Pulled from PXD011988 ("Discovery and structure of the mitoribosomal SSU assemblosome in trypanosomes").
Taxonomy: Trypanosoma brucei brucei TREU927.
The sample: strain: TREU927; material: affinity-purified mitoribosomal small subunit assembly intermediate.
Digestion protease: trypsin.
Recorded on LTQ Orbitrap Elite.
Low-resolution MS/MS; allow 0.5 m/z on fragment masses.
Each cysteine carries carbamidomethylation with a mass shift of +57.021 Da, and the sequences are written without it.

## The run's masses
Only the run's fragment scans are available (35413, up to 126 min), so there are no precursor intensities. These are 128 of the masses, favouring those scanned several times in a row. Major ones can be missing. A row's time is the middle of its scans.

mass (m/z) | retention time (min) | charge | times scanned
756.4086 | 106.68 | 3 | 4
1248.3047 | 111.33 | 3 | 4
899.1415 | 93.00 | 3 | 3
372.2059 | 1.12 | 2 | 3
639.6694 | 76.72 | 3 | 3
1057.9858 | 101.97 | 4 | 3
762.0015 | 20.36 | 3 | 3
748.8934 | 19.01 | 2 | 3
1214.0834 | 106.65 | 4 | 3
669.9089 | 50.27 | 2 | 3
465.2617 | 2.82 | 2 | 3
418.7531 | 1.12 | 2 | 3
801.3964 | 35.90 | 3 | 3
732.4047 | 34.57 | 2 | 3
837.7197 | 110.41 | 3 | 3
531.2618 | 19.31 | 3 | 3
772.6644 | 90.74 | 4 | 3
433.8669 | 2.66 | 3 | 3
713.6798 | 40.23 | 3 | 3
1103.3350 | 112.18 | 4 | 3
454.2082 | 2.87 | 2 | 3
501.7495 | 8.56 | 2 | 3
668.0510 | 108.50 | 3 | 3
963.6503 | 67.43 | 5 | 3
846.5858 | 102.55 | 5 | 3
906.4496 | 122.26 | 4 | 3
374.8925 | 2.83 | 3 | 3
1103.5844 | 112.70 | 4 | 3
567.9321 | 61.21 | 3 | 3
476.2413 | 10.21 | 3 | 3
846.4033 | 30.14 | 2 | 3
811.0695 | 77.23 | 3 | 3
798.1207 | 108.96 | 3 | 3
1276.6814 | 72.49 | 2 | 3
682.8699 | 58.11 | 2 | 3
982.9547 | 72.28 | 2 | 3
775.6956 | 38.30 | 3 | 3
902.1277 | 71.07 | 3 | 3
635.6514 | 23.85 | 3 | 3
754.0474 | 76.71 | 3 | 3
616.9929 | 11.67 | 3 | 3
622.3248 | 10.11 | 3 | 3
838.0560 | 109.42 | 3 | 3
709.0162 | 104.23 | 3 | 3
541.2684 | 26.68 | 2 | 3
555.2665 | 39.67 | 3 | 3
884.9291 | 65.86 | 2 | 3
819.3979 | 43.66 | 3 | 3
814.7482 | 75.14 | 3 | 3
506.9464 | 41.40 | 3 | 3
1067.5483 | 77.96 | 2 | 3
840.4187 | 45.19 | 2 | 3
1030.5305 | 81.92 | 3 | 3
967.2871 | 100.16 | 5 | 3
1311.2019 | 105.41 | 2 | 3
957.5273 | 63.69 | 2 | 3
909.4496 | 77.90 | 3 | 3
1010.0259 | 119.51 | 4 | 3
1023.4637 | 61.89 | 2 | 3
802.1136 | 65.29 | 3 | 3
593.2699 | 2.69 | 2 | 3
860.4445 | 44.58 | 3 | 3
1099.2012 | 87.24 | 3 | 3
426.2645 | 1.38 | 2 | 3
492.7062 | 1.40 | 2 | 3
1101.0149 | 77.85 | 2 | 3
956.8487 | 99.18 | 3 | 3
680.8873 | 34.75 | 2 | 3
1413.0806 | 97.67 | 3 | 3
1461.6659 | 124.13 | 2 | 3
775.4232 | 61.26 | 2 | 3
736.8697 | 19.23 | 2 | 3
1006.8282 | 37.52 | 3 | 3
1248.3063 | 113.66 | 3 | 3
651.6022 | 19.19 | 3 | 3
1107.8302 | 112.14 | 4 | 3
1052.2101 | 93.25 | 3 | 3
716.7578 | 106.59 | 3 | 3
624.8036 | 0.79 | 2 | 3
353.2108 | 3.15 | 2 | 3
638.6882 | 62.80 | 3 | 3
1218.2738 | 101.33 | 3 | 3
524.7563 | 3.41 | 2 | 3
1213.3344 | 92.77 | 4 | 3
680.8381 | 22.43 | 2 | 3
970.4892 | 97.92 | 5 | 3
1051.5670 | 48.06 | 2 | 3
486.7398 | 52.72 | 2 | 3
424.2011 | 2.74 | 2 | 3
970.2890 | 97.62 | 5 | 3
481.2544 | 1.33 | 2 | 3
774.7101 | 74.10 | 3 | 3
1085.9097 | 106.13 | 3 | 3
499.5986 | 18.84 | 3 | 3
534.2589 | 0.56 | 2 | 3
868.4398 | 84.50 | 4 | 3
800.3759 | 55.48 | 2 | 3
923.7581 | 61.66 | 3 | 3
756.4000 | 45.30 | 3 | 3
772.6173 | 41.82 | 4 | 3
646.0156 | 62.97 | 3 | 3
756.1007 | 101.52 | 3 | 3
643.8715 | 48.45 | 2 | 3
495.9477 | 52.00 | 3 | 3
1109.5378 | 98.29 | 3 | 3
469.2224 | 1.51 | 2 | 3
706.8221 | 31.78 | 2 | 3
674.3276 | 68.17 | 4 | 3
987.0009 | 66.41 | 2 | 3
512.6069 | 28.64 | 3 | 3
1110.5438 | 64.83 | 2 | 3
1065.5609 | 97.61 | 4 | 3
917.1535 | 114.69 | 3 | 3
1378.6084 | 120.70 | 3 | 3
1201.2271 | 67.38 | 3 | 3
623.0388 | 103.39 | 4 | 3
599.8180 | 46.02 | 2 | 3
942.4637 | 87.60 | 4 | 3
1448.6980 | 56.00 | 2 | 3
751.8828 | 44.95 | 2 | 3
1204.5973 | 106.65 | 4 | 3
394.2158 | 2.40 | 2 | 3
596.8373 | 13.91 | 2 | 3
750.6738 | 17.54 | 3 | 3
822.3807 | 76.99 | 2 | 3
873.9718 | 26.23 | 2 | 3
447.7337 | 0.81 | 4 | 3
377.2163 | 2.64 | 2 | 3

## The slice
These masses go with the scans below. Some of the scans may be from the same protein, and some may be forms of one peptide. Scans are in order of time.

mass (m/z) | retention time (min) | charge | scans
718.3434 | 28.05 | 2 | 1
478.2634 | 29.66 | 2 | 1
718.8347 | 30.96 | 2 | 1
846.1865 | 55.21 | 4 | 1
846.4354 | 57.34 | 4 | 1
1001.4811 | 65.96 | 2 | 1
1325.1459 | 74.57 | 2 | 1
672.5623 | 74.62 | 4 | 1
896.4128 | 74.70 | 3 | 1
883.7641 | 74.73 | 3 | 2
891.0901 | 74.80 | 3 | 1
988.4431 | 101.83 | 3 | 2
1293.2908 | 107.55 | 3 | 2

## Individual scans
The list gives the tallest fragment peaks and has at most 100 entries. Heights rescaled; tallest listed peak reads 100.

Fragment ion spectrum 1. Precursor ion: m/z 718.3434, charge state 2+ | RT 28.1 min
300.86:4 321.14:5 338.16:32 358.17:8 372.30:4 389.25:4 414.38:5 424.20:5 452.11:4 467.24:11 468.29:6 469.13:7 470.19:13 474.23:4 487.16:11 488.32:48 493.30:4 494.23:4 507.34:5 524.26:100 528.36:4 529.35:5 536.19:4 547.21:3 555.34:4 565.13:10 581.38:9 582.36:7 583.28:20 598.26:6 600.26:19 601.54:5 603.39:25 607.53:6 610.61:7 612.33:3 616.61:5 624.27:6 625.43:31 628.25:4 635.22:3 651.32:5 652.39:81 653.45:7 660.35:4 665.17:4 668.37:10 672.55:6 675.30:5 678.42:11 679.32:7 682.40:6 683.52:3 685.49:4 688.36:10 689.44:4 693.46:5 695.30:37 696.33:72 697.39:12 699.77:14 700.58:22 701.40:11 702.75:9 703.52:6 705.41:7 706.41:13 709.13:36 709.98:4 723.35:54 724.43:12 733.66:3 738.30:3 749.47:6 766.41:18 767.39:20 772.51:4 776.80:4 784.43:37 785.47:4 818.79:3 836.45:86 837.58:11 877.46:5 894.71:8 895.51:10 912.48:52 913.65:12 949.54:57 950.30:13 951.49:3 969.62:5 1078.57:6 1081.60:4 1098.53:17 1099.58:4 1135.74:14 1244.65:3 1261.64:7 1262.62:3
Hits: {"DANGELLAQGEYR": 0.99}
Source protein: Uncharacterized protein (Tb07.13M20.300, Q57YB5)
Ion assignments:
m/z 321.14: y2-NH3
m/z 338.16: y2
m/z 358.17: b4
m/z 467.24: y3
m/z 469.13: b5-H2O
m/z 470.19: b5-NH3
m/z 487.16: b5
m/z 507.34: y4-NH3
m/z 524.26: y4
m/z 583.28: b6-NH3
m/z 600.26: b6
m/z 625.43: y11^2
m/z 652.39: y5
m/z 653.45: y5 M+1
m/z 695.30: b7-H2O
m/z 696.33: b7-NH3
m/z 697.39: b7-NH3 M+1
m/z 705.41: y6-H2O
m/z 706.41: y6-NH3
m/z 709.13: p-H2O^2
m/z 723.35: y6
m/z 724.43: y6 M+1
m/z 766.41: b8-H2O
m/z 767.39: b8-NH3
m/z 784.43: b8
m/z 785.47: b8 M+1
m/z 836.45: y7
m/z 837.58: y7 M+1
m/z 895.51: b9-NH3
m/z 912.48: b9
m/z 913.65: b9 M+1
m/z 949.54: y8
m/z 969.62: b10
m/z 1078.57: y9
m/z 1098.53: b11
m/z 1099.58: b11 M+1
m/z 1135.74: y10
m/z 1244.65: b12-NH3
m/z 1261.64: b12
m/z 1262.62: b12 M+1

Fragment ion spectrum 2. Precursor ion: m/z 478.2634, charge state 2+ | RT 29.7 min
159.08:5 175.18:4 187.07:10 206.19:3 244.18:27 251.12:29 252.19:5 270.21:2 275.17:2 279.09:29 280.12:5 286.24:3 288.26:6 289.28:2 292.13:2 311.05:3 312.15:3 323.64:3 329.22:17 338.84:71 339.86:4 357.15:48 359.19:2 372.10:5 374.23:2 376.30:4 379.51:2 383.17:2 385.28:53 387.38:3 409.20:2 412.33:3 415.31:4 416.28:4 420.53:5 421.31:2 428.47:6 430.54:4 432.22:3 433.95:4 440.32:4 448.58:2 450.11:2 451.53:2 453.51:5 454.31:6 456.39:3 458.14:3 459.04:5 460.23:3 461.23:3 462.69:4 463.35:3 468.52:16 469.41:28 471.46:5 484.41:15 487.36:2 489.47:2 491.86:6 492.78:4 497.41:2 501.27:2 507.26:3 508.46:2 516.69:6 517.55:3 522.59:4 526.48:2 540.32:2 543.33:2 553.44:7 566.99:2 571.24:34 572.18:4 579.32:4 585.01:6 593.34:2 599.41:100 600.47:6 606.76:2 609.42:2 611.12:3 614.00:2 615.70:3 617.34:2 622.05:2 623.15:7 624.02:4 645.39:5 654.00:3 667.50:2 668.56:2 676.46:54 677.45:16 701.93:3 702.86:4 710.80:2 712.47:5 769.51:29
Hits: {"DAGLDVPLR": 0.99}
Source protein: Uncharacterized protein (Tb07.13M20.300, Q57YB5)
Ion assignments:
m/z 159.08: a2
m/z 175.18: y1
m/z 187.07: b2
m/z 244.18: b3
m/z 288.26: y2
m/z 329.22: a4
m/z 357.15: b4
m/z 385.28: y3
m/z 469.41: p-H2O^2
m/z 484.41: y4
m/z 543.33: a6
m/z 571.24: b6
m/z 572.18: b6 M+1
m/z 599.41: y5
m/z 600.47: y5 M+1
m/z 712.47: y6
m/z 769.51: y7

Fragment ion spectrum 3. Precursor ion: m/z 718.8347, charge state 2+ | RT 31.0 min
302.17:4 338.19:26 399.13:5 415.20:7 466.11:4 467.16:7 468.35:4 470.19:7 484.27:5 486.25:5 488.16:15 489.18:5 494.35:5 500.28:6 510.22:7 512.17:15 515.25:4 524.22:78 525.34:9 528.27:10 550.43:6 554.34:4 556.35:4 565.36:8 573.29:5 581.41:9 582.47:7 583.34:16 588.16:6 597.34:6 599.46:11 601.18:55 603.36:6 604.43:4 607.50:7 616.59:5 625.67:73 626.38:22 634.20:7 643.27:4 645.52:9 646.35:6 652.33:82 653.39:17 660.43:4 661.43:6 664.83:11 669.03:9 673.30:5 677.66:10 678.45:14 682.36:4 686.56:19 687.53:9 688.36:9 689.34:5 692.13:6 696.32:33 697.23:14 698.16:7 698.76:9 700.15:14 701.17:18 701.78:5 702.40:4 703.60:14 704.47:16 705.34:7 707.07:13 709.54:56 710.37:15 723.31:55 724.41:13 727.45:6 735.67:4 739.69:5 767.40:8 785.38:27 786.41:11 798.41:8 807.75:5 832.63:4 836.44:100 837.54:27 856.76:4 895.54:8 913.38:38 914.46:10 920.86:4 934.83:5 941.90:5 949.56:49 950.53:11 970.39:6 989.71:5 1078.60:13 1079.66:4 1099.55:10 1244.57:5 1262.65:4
Relative to scan 1, this peptide measures about 0.98 Da heavier. Recurring here: scan 1's y3, y4, y5, y6, y7, y8, y9 and y11^2.
Hits: {"DAN(deam)GELLAQGEYR": 0.95}
Source protein: Uncharacterized protein (Tb07.13M20.300, Q57YB5)
Ion assignments:
m/z 302.17: b3
m/z 338.19: y2
m/z 467.16: y3
m/z 470.19: b5-H2O
m/z 488.16: b5
m/z 489.18: b5 M+1
m/z 524.22: y4
m/z 525.34: y4 M+1
m/z 573.29: a6
m/z 601.18: b6
m/z 625.67: y11^2
m/z 634.20: y5-H2O
m/z 652.33: y5
m/z 653.39: y5 M+1
m/z 696.32: b7-H2O
m/z 697.23: b7-H2O M+1
m/z 709.54: p-H2O^2
m/z 723.31: y6
m/z 724.41: y6 M+1
m/z 767.40: b8-H2O
m/z 785.38: b8
m/z 786.41: b8 M+1
m/z 836.44: y7
m/z 837.54: y7 M+1
m/z 913.38: b9
m/z 914.46: b9 M+1
m/z 949.56: y8
m/z 950.53: y8 M+1
m/z 970.39: b10
m/z 1078.60: y9
m/z 1079.66: y9 M+1
m/z 1099.55: b11
m/z 1244.57: b12-H2O
m/z 1262.65: b12

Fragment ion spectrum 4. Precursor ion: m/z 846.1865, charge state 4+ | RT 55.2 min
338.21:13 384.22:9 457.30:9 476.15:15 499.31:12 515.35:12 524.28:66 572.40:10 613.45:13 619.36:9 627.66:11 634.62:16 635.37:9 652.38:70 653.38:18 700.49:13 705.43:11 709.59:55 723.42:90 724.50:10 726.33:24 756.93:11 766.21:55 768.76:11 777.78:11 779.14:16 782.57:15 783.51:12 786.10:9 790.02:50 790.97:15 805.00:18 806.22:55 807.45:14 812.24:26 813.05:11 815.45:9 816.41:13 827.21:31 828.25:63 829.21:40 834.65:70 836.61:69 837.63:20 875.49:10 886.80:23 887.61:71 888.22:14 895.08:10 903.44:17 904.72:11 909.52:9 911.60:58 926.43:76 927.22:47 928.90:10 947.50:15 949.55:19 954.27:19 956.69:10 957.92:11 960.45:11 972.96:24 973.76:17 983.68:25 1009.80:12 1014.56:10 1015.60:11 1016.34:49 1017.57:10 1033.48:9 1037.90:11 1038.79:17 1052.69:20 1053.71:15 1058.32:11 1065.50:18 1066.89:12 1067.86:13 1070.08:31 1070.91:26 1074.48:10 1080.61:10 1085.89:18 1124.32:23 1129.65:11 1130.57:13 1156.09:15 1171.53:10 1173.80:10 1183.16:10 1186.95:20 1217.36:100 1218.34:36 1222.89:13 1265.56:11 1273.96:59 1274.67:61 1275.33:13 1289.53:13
Compared with scan 1, the neutral mass is about 1946.04 Da heavier. Shared peaks include that scan's y2, y4, y5, y6, y7 and y8.
Hits: {"VLLNKEESVELYLPYRDANGELLAQGEYR": 0.99}
Source protein: Uncharacterized protein (Tb07.13M20.300, Q57YB5)
Ion assignments:
m/z 338.21: y2
m/z 524.28: y4
m/z 652.38: y5
m/z 653.38: y5 M+1
m/z 705.43: y6-H2O
m/z 709.59: b12^2
m/z 723.42: y6
m/z 724.50: y6 M+1
m/z 766.21: b13^2
m/z 836.61: y7
m/z 837.63: y7 M+1
m/z 926.43: y16^2
m/z 949.55: y8
m/z 1070.08: b28^3
m/z 1124.32: b19^2
m/z 1217.36: b21^2
m/z 1273.96: b22^2

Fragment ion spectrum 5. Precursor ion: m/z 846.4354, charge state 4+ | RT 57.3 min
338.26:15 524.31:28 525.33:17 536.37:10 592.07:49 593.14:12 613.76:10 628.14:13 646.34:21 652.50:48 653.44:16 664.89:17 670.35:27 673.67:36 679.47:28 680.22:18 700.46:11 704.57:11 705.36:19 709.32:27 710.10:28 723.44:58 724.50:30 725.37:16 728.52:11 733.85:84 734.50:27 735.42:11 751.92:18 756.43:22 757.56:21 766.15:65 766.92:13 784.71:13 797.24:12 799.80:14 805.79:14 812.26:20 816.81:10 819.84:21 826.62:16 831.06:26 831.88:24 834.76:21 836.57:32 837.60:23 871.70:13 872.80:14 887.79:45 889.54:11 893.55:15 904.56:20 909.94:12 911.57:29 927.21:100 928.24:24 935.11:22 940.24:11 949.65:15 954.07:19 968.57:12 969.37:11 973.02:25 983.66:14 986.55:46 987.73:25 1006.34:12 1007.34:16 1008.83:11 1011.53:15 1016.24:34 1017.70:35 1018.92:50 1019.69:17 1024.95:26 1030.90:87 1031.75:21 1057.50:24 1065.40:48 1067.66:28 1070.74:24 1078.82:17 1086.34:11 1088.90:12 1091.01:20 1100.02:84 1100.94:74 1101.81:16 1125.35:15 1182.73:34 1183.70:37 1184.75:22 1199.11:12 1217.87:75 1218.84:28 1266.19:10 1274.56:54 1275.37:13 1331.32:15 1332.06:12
Compared with scan 4, this peptide measures about 1.00 Da heavier. Recurring here: scan 4's b13^2, y2, y4, y5, y6, y7 and y8.
Hits: {"VLLNKEESVELYLPYRDAN(deam)GELLAQGEYR": 0.75, "VLLNKEESVELYLPYR(cit)DANGELLAQGEYR": 0.15}
The fragments leave the site open.
Source protein: Uncharacterized protein (Tb07.13M20.300, Q57YB5)
Ion assignments (best match):
m/z 338.26: y2
m/z 524.31: y4
m/z 628.14: b11^2
m/z 652.50: y5
m/z 653.44: y5 M+1
m/z 679.47: b6-H2O
m/z 723.44: y6
m/z 724.50: y6 M+1
m/z 766.15: b13^2
m/z 797.24: y14^2
m/z 826.62: b7
m/z 836.57: y7
m/z 927.21: y16^2
m/z 949.65: y8
m/z 983.66: y17^2
m/z 1016.24: b27^3
m/z 1065.40: y18^2
m/z 1078.82: y9
m/z 1217.87: b21^2
m/z 1274.56: b22^2

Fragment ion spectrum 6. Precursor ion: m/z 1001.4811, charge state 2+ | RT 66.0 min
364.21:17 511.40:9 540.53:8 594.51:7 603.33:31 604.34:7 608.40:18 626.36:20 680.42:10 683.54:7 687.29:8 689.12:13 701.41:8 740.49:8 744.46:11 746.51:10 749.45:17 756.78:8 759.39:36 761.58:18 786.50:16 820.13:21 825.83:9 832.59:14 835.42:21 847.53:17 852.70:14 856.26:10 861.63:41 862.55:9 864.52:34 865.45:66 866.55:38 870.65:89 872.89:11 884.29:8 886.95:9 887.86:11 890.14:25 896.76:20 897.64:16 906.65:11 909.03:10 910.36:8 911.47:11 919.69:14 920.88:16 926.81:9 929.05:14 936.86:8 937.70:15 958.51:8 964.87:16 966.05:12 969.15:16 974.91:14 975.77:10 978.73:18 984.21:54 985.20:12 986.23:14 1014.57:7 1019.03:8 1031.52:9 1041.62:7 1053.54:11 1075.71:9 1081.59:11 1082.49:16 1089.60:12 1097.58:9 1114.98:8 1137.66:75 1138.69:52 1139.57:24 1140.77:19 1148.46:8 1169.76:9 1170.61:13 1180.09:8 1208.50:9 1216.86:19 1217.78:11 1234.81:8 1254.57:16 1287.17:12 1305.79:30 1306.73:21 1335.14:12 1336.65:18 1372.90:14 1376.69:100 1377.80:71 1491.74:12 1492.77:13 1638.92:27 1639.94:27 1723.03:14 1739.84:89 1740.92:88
Hits: {"DATAEAAGVTHIPAADFTPF": 0.99}
Source protein: Uncharacterized protein (Tb07.13M20.300, Q57YB5)
Ion assignments:
m/z 364.21: y3
m/z 511.40: y4
m/z 626.36: y5
m/z 687.29: b8
m/z 786.50: b9
m/z 820.13: b17^2
m/z 865.45: y8
m/z 866.55: y8 M+1
m/z 870.65: b18^2
m/z 1097.58: y10-H2O
m/z 1137.66: b12
m/z 1138.69: b12 M+1
m/z 1234.81: b13
m/z 1305.79: b14
m/z 1306.73: b14 M+1
m/z 1372.90: y13
m/z 1376.69: b15
m/z 1377.80: b15 M+1
m/z 1491.74: b16
m/z 1638.92: b17
m/z 1639.94: b17 M+1
m/z 1739.84: b18
m/z 1740.92: b18 M+1

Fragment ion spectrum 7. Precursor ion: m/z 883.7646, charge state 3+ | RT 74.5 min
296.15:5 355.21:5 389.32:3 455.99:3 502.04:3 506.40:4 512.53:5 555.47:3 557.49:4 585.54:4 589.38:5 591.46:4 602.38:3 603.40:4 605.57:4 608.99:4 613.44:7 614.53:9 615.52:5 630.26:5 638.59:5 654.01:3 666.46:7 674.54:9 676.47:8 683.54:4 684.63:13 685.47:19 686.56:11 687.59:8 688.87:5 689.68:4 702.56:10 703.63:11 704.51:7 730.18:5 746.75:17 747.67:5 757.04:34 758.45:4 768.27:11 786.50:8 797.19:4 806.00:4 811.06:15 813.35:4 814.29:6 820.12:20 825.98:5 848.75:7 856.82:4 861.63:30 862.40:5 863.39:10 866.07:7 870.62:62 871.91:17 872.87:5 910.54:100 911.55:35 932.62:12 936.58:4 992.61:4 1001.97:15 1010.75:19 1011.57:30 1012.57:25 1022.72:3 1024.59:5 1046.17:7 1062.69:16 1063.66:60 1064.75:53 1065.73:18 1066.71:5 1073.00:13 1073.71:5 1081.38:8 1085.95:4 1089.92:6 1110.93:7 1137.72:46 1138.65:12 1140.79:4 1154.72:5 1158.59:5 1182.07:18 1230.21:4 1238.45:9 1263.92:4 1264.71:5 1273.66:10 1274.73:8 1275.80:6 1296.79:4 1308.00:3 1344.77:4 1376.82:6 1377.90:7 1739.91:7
Relative to scan 6, this peptide measures about 647.32 Da heavier. Recurring here: scan 6's b9, b12, b15, b17^2, b18 and b18^2. Moved by the same mass: that scan's y3 to 1011.57 (y8 here), y4 to 1158.59 (y9 here), y5 to 1273.66 (y10 here).
Hits: {"DATAEAAGVTHIPAADFTPFCAFLR": 0.99}
Source protein: Uncharacterized protein (Tb07.13M20.300, Q57YB5)
Ion assignments:
m/z 630.26: b7
m/z 666.46: y5
m/z 688.87: b15^2
m/z 746.75: b16^2
m/z 757.04: y13^2
m/z 768.27: b9-H2O
m/z 786.50: b9
m/z 811.06: b17-H2O^2
m/z 820.12: b17^2
m/z 861.63: b18-H2O^2
m/z 870.62: b18^2
m/z 910.54: y7
m/z 911.55: y7 M+1
m/z 932.62: y16^2
m/z 992.61: b20^2
m/z 1001.97: y18-H2O^2 or y18-NH3^2
m/z 1010.75: y18^2
m/z 1011.57: y8
m/z 1012.57: y8 M+1
m/z 1024.59: b11
m/z 1046.17: y19^2
m/z 1063.66: b21-H2O^2
m/z 1081.38: y20^2
m/z 1137.72: b12
m/z 1138.65: b12 M+1
m/z 1158.59: y9
m/z 1238.45: b24^2
m/z 1273.66: y10
m/z 1274.73: y10 M+1
m/z 1344.77: y11
m/z 1376.82: b15
m/z 1739.91: b18

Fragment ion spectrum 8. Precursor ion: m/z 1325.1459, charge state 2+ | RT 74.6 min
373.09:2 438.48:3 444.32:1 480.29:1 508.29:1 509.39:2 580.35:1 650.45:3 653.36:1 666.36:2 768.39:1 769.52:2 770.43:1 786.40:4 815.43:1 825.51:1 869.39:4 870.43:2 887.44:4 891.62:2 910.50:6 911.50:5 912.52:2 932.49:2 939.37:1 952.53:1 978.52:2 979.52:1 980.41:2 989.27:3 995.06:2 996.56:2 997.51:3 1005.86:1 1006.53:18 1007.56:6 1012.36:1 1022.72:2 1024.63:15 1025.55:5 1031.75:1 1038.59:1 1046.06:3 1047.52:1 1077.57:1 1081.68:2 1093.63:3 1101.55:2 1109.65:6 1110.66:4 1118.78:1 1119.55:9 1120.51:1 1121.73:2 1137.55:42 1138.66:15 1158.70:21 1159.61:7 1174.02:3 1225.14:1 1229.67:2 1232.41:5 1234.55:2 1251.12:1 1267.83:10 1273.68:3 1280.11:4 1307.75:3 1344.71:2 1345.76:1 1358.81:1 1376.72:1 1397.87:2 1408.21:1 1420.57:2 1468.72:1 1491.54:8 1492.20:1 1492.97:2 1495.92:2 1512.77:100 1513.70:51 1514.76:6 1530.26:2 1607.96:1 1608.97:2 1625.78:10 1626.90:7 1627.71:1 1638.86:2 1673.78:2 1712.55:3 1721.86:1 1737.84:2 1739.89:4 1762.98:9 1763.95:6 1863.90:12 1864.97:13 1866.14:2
Same neutral mass as scan 7, at another charge and at about the same time. Shared peaks include scan 7's b11, b12, b18, y7, y9, y10, y16^2 and y19^2.
Hits: {"DATAEAAGVTHIPAADFTPFCAFLR": 0.99}
Source protein: Uncharacterized protein (Tb07.13M20.300, Q57YB5)
Ion assignments:
m/z 786.40: b9
m/z 869.39: b10-H2O
m/z 870.43: b10-H2O M+1
m/z 887.44: b10
m/z 910.50: y7
m/z 932.49: y16^2
m/z 996.56: a11
m/z 1006.53: b11-H2O
m/z 1007.56: b11-H2O M+1
m/z 1024.63: b11
m/z 1025.55: b11 M+1
m/z 1046.06: y19^2
m/z 1109.65: a12
m/z 1119.55: b12-H2O
m/z 1120.51: b12-H2O M+1
m/z 1137.55: b12
m/z 1138.66: b12 M+1
m/z 1158.70: y9
m/z 1159.61: y9 M+1
m/z 1232.41: y23^2
m/z 1267.83: y24^2
m/z 1273.68: y10
m/z 1397.87: y12-H2O
m/z 1491.54: b16
m/z 1512.77: y13
m/z 1513.70: y13 M+1
m/z 1625.78: y14
m/z 1626.90: y14 M+1
m/z 1739.89: b18
m/z 1762.98: y15
m/z 1763.95: y15 M+1
m/z 1863.90: y16
m/z 1864.97: y16 M+1

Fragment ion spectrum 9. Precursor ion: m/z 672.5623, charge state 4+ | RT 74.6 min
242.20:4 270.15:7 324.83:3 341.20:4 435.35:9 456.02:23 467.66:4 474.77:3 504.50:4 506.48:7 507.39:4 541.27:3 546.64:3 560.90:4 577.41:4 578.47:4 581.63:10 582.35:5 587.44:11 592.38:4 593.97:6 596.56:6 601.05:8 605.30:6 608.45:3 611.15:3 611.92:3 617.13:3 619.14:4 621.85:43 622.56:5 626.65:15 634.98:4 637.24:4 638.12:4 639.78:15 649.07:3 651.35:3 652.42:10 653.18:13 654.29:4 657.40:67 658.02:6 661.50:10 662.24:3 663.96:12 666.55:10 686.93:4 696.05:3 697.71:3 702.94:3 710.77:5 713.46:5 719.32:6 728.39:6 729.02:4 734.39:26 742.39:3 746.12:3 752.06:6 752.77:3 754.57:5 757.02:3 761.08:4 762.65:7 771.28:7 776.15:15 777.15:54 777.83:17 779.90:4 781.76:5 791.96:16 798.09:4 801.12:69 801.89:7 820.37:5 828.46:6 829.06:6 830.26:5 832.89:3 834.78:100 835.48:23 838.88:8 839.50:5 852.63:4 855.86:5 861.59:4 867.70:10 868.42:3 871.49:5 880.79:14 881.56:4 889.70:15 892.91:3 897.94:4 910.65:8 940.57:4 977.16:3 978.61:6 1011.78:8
Relative to scan 7, the neutral mass is about 37.95 Da heavier. Recurring here: that scan's y5 and y7. Moved by the same mass, divided by the ion's charge: scan 7's b18^2 to 889.70, y13^2 to 776.15.
Hits: {"DATAEAAGVTHIPAADFTPFCAFLR + a calcium ion in place of two protons (+37.947 Da) (site open)": 0.90}
Source protein: Uncharacterized protein (Tb07.13M20.300, Q57YB5)
Ion assignments:
m/z 435.35: y3
m/z 456.02: y7^2
m/z 666.55: y5
m/z 734.39: y20^3
m/z 776.15: y13^2
m/z 777.15: y21^3
m/z 801.12: y22^3
m/z 834.78: y23^3
m/z 880.79: b18-H2O^2
m/z 889.70: b18^2
m/z 910.65: y7
m/z 1011.78: y8 or b20^2

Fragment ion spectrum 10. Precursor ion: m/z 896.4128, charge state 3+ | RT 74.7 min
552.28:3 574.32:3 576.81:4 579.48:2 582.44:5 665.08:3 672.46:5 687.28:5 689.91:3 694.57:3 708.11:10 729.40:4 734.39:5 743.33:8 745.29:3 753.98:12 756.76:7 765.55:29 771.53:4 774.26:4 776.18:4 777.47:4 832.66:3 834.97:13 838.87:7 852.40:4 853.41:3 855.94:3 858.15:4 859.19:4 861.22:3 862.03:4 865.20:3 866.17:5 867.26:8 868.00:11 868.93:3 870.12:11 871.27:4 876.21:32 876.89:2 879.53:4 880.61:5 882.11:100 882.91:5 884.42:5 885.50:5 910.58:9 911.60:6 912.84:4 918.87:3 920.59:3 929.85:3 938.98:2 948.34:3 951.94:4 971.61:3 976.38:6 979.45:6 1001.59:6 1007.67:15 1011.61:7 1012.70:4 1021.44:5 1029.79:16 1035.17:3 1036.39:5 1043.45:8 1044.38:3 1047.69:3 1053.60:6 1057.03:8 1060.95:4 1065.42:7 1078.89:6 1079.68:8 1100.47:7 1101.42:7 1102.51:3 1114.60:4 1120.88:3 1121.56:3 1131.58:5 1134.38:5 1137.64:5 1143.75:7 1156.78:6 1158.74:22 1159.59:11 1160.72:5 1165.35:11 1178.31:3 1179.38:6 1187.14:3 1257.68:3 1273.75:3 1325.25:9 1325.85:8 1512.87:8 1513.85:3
Hits: unassigned

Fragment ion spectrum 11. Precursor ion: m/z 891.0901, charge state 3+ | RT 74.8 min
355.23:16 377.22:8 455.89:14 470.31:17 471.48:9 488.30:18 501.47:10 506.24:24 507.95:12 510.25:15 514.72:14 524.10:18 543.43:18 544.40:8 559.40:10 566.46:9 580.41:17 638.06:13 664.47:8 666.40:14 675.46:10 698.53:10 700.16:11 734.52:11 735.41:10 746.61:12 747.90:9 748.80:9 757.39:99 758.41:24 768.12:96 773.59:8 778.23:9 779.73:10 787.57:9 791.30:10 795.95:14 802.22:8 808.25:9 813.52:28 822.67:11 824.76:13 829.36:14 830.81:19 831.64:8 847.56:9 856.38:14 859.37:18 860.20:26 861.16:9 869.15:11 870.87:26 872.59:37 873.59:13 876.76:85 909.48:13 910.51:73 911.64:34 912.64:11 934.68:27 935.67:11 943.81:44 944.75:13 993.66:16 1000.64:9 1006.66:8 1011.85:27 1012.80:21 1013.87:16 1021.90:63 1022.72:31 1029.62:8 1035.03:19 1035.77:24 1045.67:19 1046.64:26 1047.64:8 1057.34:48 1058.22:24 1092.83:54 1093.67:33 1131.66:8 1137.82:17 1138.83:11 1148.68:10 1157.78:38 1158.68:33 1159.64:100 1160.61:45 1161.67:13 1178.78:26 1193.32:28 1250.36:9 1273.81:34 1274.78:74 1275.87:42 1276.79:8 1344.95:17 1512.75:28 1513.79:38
Hits: no peptide assigned

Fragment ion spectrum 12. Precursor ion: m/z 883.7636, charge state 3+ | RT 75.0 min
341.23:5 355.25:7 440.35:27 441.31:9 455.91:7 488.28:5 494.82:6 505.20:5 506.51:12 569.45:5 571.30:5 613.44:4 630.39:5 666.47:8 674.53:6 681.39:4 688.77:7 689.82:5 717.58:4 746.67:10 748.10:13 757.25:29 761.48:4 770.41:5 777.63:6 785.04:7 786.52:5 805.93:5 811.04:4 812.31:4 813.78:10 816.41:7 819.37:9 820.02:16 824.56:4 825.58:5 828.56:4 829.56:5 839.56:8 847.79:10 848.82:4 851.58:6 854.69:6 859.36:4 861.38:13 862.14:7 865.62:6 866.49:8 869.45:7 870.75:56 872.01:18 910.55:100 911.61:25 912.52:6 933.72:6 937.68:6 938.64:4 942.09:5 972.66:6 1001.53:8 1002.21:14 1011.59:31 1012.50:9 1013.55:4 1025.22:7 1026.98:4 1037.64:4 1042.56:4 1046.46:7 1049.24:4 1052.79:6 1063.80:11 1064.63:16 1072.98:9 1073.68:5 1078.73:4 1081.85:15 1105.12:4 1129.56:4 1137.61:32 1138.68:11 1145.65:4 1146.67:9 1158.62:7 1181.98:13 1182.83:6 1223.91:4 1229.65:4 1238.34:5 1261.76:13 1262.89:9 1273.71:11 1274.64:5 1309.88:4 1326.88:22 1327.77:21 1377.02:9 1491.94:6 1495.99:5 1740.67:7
Same precursor as scan 7. Recurring here: scan 7's b24^2, y5, y7, y8, y9, y10, y13^2 and y20^2.
Hits: {"DATAEAAGVTHIPAADFTPFCAFLR": 0.99}
Source protein: Uncharacterized protein (Tb07.13M20.300, Q57YB5)
Ion assignments:
m/z 341.23: b4-H2O
m/z 455.91: y7^2
m/z 488.28: b5
m/z 506.51: y4 or y8^2
m/z 569.45: b12^2
m/z 630.39: b7
m/z 666.47: y5
m/z 746.67: b16^2
m/z 748.10: y13-H2O^2
m/z 757.25: y13^2
m/z 786.52: b9
m/z 813.78: y14^2
m/z 820.02: b17^2
m/z 869.45: b10-H2O
m/z 870.75: b18^2
m/z 910.55: y7
m/z 911.61: y7 M+1
m/z 1011.59: y8
m/z 1012.50: y8 M+1
m/z 1063.80: b21-H2O^2
m/z 1081.85: y20^2
m/z 1137.61: b12
m/z 1138.68: b12 M+1
m/z 1158.62: y9
m/z 1181.98: y22^2 or b23^2
m/z 1238.34: b24^2
m/z 1273.71: y10
m/z 1274.64: y10 M+1
m/z 1491.94: b16

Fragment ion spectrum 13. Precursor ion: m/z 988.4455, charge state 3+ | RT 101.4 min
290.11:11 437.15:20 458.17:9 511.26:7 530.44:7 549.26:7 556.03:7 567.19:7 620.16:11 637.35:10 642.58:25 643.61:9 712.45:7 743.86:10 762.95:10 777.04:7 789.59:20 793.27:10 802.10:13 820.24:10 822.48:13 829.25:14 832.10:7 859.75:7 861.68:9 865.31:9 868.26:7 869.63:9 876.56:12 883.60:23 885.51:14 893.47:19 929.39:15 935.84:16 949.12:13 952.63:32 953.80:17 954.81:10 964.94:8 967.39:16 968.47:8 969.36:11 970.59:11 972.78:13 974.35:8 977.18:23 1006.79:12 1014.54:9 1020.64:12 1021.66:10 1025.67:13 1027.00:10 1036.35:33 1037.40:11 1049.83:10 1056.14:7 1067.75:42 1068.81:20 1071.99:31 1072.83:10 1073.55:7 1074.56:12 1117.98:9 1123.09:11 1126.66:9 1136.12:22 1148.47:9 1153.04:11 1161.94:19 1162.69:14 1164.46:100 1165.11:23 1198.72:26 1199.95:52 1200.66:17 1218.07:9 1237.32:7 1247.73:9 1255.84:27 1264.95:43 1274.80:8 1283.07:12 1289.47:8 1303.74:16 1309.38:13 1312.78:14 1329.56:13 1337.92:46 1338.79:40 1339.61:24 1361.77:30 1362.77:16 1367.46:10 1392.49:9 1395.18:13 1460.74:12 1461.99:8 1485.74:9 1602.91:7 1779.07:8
Hits: {"CEFEAGQAVTTDGDVYMDYFLQLLR and a sodium ion in place of a proton (+21.982 Da), position not fixed by the fragments": 0.90}
Source protein: Uncharacterized protein (Tb07.13M20.300, Q57YB5)
Ion assignments:
m/z 290.11: b2
m/z 437.15: b3
m/z 549.26: b4-NH3
m/z 637.35: b5
m/z 642.58: y5
m/z 643.61: y5 M+1
m/z 789.59: y6
m/z 802.10: b15^2
m/z 822.48: b7
m/z 883.60: b16^2
m/z 885.51: y14^2
m/z 893.47: b8
m/z 949.12: b17^2
m/z 952.63: y7
m/z 953.80: y7 M+1
m/z 1006.79: b18^2
m/z 1036.35: y17^2
m/z 1067.75: y8
m/z 1068.81: y8 M+1
m/z 1071.99: y18^2
m/z 1164.46: y20^2
m/z 1198.72: y9
m/z 1199.95: y21^2
m/z 1218.07: b21^2
m/z 1337.92: y23^2
m/z 1361.77: y10
m/z 1362.77: y10 M+1
m/z 1395.18: b24^2
m/z 1460.74: y11
m/z 1602.91: b15

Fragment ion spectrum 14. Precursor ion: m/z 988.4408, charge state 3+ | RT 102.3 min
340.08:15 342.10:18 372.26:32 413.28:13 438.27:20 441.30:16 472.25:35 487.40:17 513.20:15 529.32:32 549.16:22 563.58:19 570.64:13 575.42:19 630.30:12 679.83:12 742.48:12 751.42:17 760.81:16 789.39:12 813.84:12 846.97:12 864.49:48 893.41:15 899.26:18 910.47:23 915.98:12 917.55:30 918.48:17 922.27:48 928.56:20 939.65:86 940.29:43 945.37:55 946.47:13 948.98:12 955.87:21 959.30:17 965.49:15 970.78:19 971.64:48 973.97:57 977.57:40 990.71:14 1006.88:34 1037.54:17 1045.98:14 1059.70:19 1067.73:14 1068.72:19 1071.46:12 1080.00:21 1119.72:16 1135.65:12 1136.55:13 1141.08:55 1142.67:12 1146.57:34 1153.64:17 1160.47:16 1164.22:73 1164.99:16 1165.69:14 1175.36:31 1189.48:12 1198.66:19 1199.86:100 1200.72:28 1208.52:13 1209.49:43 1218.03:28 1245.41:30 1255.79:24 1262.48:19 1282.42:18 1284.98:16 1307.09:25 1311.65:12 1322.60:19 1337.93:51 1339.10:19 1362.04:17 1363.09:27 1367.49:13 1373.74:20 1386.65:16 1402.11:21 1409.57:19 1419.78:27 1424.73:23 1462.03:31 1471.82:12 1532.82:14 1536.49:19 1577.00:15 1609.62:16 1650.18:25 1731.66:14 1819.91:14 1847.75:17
The same precursor as scan 13. Recurring here: scan 13's b18^2, b21^2, y6, y8, y9, y20^2, y21^2 and y23^2.
Hits: {"CEFEAGQAVTTDGDVYMDYFLQLLR + a sodium ion in place of a proton (+21.982 Da) (site open)": 0.90}
Source protein: Uncharacterized protein (Tb07.13M20.300, Q57YB5)
Ion assignments:
m/z 529.32: y4
m/z 789.39: y6
m/z 893.41: b8
m/z 948.98: b17^2
m/z 1006.88: b18^2
m/z 1067.73: y8
m/z 1071.46: y18^2
m/z 1135.65: y19^2
m/z 1164.22: y20^2
m/z 1198.66: y9
m/z 1199.86: y21^2
m/z 1218.03: b21^2
m/z 1282.42: b22^2
m/z 1337.93: y23^2
m/z 1402.11: y24^2

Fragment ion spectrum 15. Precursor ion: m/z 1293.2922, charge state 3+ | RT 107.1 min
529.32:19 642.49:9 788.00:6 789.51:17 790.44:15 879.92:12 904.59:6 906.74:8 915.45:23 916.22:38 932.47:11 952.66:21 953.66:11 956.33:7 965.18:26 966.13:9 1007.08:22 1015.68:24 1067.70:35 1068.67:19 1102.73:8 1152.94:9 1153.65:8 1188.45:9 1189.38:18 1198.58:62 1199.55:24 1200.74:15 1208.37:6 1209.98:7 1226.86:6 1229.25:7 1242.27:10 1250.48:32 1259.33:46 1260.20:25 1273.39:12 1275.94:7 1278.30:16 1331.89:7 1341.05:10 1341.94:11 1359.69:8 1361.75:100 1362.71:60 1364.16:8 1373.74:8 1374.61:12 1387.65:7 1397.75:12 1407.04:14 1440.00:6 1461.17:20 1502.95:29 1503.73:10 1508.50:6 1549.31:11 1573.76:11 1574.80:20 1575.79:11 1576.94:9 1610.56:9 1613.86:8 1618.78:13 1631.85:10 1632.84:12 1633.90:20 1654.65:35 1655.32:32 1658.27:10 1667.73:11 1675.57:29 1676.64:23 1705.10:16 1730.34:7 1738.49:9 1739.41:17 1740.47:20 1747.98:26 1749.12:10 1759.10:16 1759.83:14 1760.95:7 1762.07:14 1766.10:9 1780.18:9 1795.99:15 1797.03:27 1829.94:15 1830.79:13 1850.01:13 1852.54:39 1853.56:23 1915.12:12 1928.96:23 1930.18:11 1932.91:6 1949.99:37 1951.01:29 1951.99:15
Relative to scan 13, this peptide measures about 914.54 Da heavier. Recurring here: scan 13's y5, y6, y7, y8, y9 and y10. Shifted by that mass, divided by the ion's charge: that scan's b15^2 to 1259.33 (b24^2 here), b16^2 to 1341.05 (b25^2 here), b21^2 to 1675.57 (b30^2 here), b24^2 to 1852.54 (b33^2 here).
Hits: {"DAGLDVPLRCEFEAGQAVTTDGDVYMDYFLQLLR": 0.90}
Source protein: Uncharacterized protein (Tb07.13M20.300, Q57YB5)
Ion assignments:
m/z 529.32: y4
m/z 642.49: y5
m/z 789.51: y6
m/z 879.92: b16^2
m/z 906.74: b17-H2O^2
m/z 915.45: b17^2
m/z 952.66: y7
m/z 953.66: y7 M+1
m/z 965.18: b18^2
m/z 1015.68: b19^2
m/z 1067.70: y8
m/z 1068.67: y8 M+1
m/z 1198.58: y9
m/z 1199.55: y9 M+1
m/z 1209.98: b23^2
m/z 1226.86: b11
m/z 1250.48: b24-H2O^2 or b24-NH3^2
m/z 1259.33: b24^2
m/z 1331.89: b25-H2O^2
m/z 1341.05: b25^2
m/z 1361.75: y10
m/z 1362.71: y10 M+1
m/z 1373.74: b12
m/z 1502.95: b13
m/z 1549.31: y26^2
m/z 1573.76: b14
m/z 1613.86: b15-NH3
m/z 1618.78: b29^2
m/z 1632.84: y13
m/z 1654.65: y28^2
m/z 1675.57: b30^2
m/z 1730.34: b31-H2O^2
m/z 1739.41: b31^2
m/z 1747.98: y14
m/z 1749.12: y14 M+1
m/z 1795.99: b32^2
m/z 1829.94: b17
m/z 1830.79: b17 M+1
m/z 1852.54: b33^2
m/z 1928.96: b18
m/z 1932.91: y16-NH3
m/z 1949.99: y16
m/z 1951.01: y16 M+1

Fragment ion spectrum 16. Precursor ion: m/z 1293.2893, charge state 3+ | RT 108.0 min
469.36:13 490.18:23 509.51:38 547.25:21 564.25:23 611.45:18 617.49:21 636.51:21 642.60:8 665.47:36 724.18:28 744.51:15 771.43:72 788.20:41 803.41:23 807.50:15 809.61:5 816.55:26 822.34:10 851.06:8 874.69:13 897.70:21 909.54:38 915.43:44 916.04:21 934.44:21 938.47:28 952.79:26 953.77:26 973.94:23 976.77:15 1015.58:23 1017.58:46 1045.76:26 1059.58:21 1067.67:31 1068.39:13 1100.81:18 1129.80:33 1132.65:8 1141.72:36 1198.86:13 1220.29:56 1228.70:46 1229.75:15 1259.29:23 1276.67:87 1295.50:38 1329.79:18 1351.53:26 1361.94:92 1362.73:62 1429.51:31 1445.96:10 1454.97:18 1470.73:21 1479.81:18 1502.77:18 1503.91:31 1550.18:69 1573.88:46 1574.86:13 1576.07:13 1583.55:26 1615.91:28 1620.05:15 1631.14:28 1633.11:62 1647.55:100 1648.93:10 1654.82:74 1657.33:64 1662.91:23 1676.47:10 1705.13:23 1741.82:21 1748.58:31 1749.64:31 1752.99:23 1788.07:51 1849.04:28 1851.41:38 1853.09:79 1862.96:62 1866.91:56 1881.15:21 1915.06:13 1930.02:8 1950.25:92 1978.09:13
The same precursor as scan 15. Recurring here: that scan's b24^2, y5, y7, y8, y9, y10, y13 and y16.
Hits: {"DAGLDVPLRCEFEAGQAVTTDGDVYMDYFLQLLR": 0.90}
Source protein: Uncharacterized protein (Tb07.13M20.300, Q57YB5)
Ion assignments:
m/z 469.36: b9^2
m/z 642.60: y5
m/z 874.69: y14^2
m/z 915.43: b17^2
m/z 952.79: y7
m/z 1015.58: b19^2
m/z 1067.67: y8
m/z 1198.86: y9
m/z 1259.29: b24^2
m/z 1361.94: y10
m/z 1454.97: b27-H2O^2
m/z 1502.77: b13
m/z 1573.88: b14
m/z 1574.86: b14 M+1
m/z 1615.91: y13-NH3
m/z 1631.14: b15
m/z 1633.11: y13
m/z 1849.04: y15
m/z 1950.25: y16

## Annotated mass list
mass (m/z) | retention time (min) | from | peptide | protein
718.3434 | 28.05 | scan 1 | DANGELLAQGEYR | Tb07.13M20.300
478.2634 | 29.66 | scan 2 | DAGLDVPLR | Tb07.13M20.300
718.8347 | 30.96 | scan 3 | DAN(deam)GELLAQGEYR | Tb07.13M20.300
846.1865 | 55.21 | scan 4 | VLLNKEESVELYLPYRDANGELLAQGEYR | Tb07.13M20.300
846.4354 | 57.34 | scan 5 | VLLNKEESVELYLPYRDAN(deam)GELLAQGEYR (site uncertain) | Tb07.13M20.300
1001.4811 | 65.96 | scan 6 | DATAEAAGVTHIPAADFTPF | Tb07.13M20.300
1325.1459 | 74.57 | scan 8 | DATAEAAGVTHIPAADFTPFCAFLR | Tb07.13M20.300
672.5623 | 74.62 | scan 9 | DATAEAAGVTHIPAADFTPFCAFLR with a calcium ion in place of two protons (+37.947 Da); the site is not settled | Tb07.13M20.300
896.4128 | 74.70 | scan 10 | unknown | -
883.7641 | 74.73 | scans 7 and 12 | DATAEAAGVTHIPAADFTPFCAFLR | Tb07.13M20.300
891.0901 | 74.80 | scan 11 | unknown | -
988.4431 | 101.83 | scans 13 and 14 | CEFEAGQAVTTDGDVYMDYFLQLLR with a sodium ion in place of a proton (+21.982 Da) (unlocalised) | Tb07.13M20.300
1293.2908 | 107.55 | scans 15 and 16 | DAGLDVPLRCEFEAGQAVTTDGDVYMDYFLQLLR | Tb07.13M20.300

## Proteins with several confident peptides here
- Scans 1, 2, 3, 4, 5, 6, 7, 8, 9, 12, 13, 14, 15 and 16: 7 peptides of Uncharacterized protein (Tb07.13M20.300, Q57YB5). These scans cover residues 758-786 and 831-889 of its 1165 residues.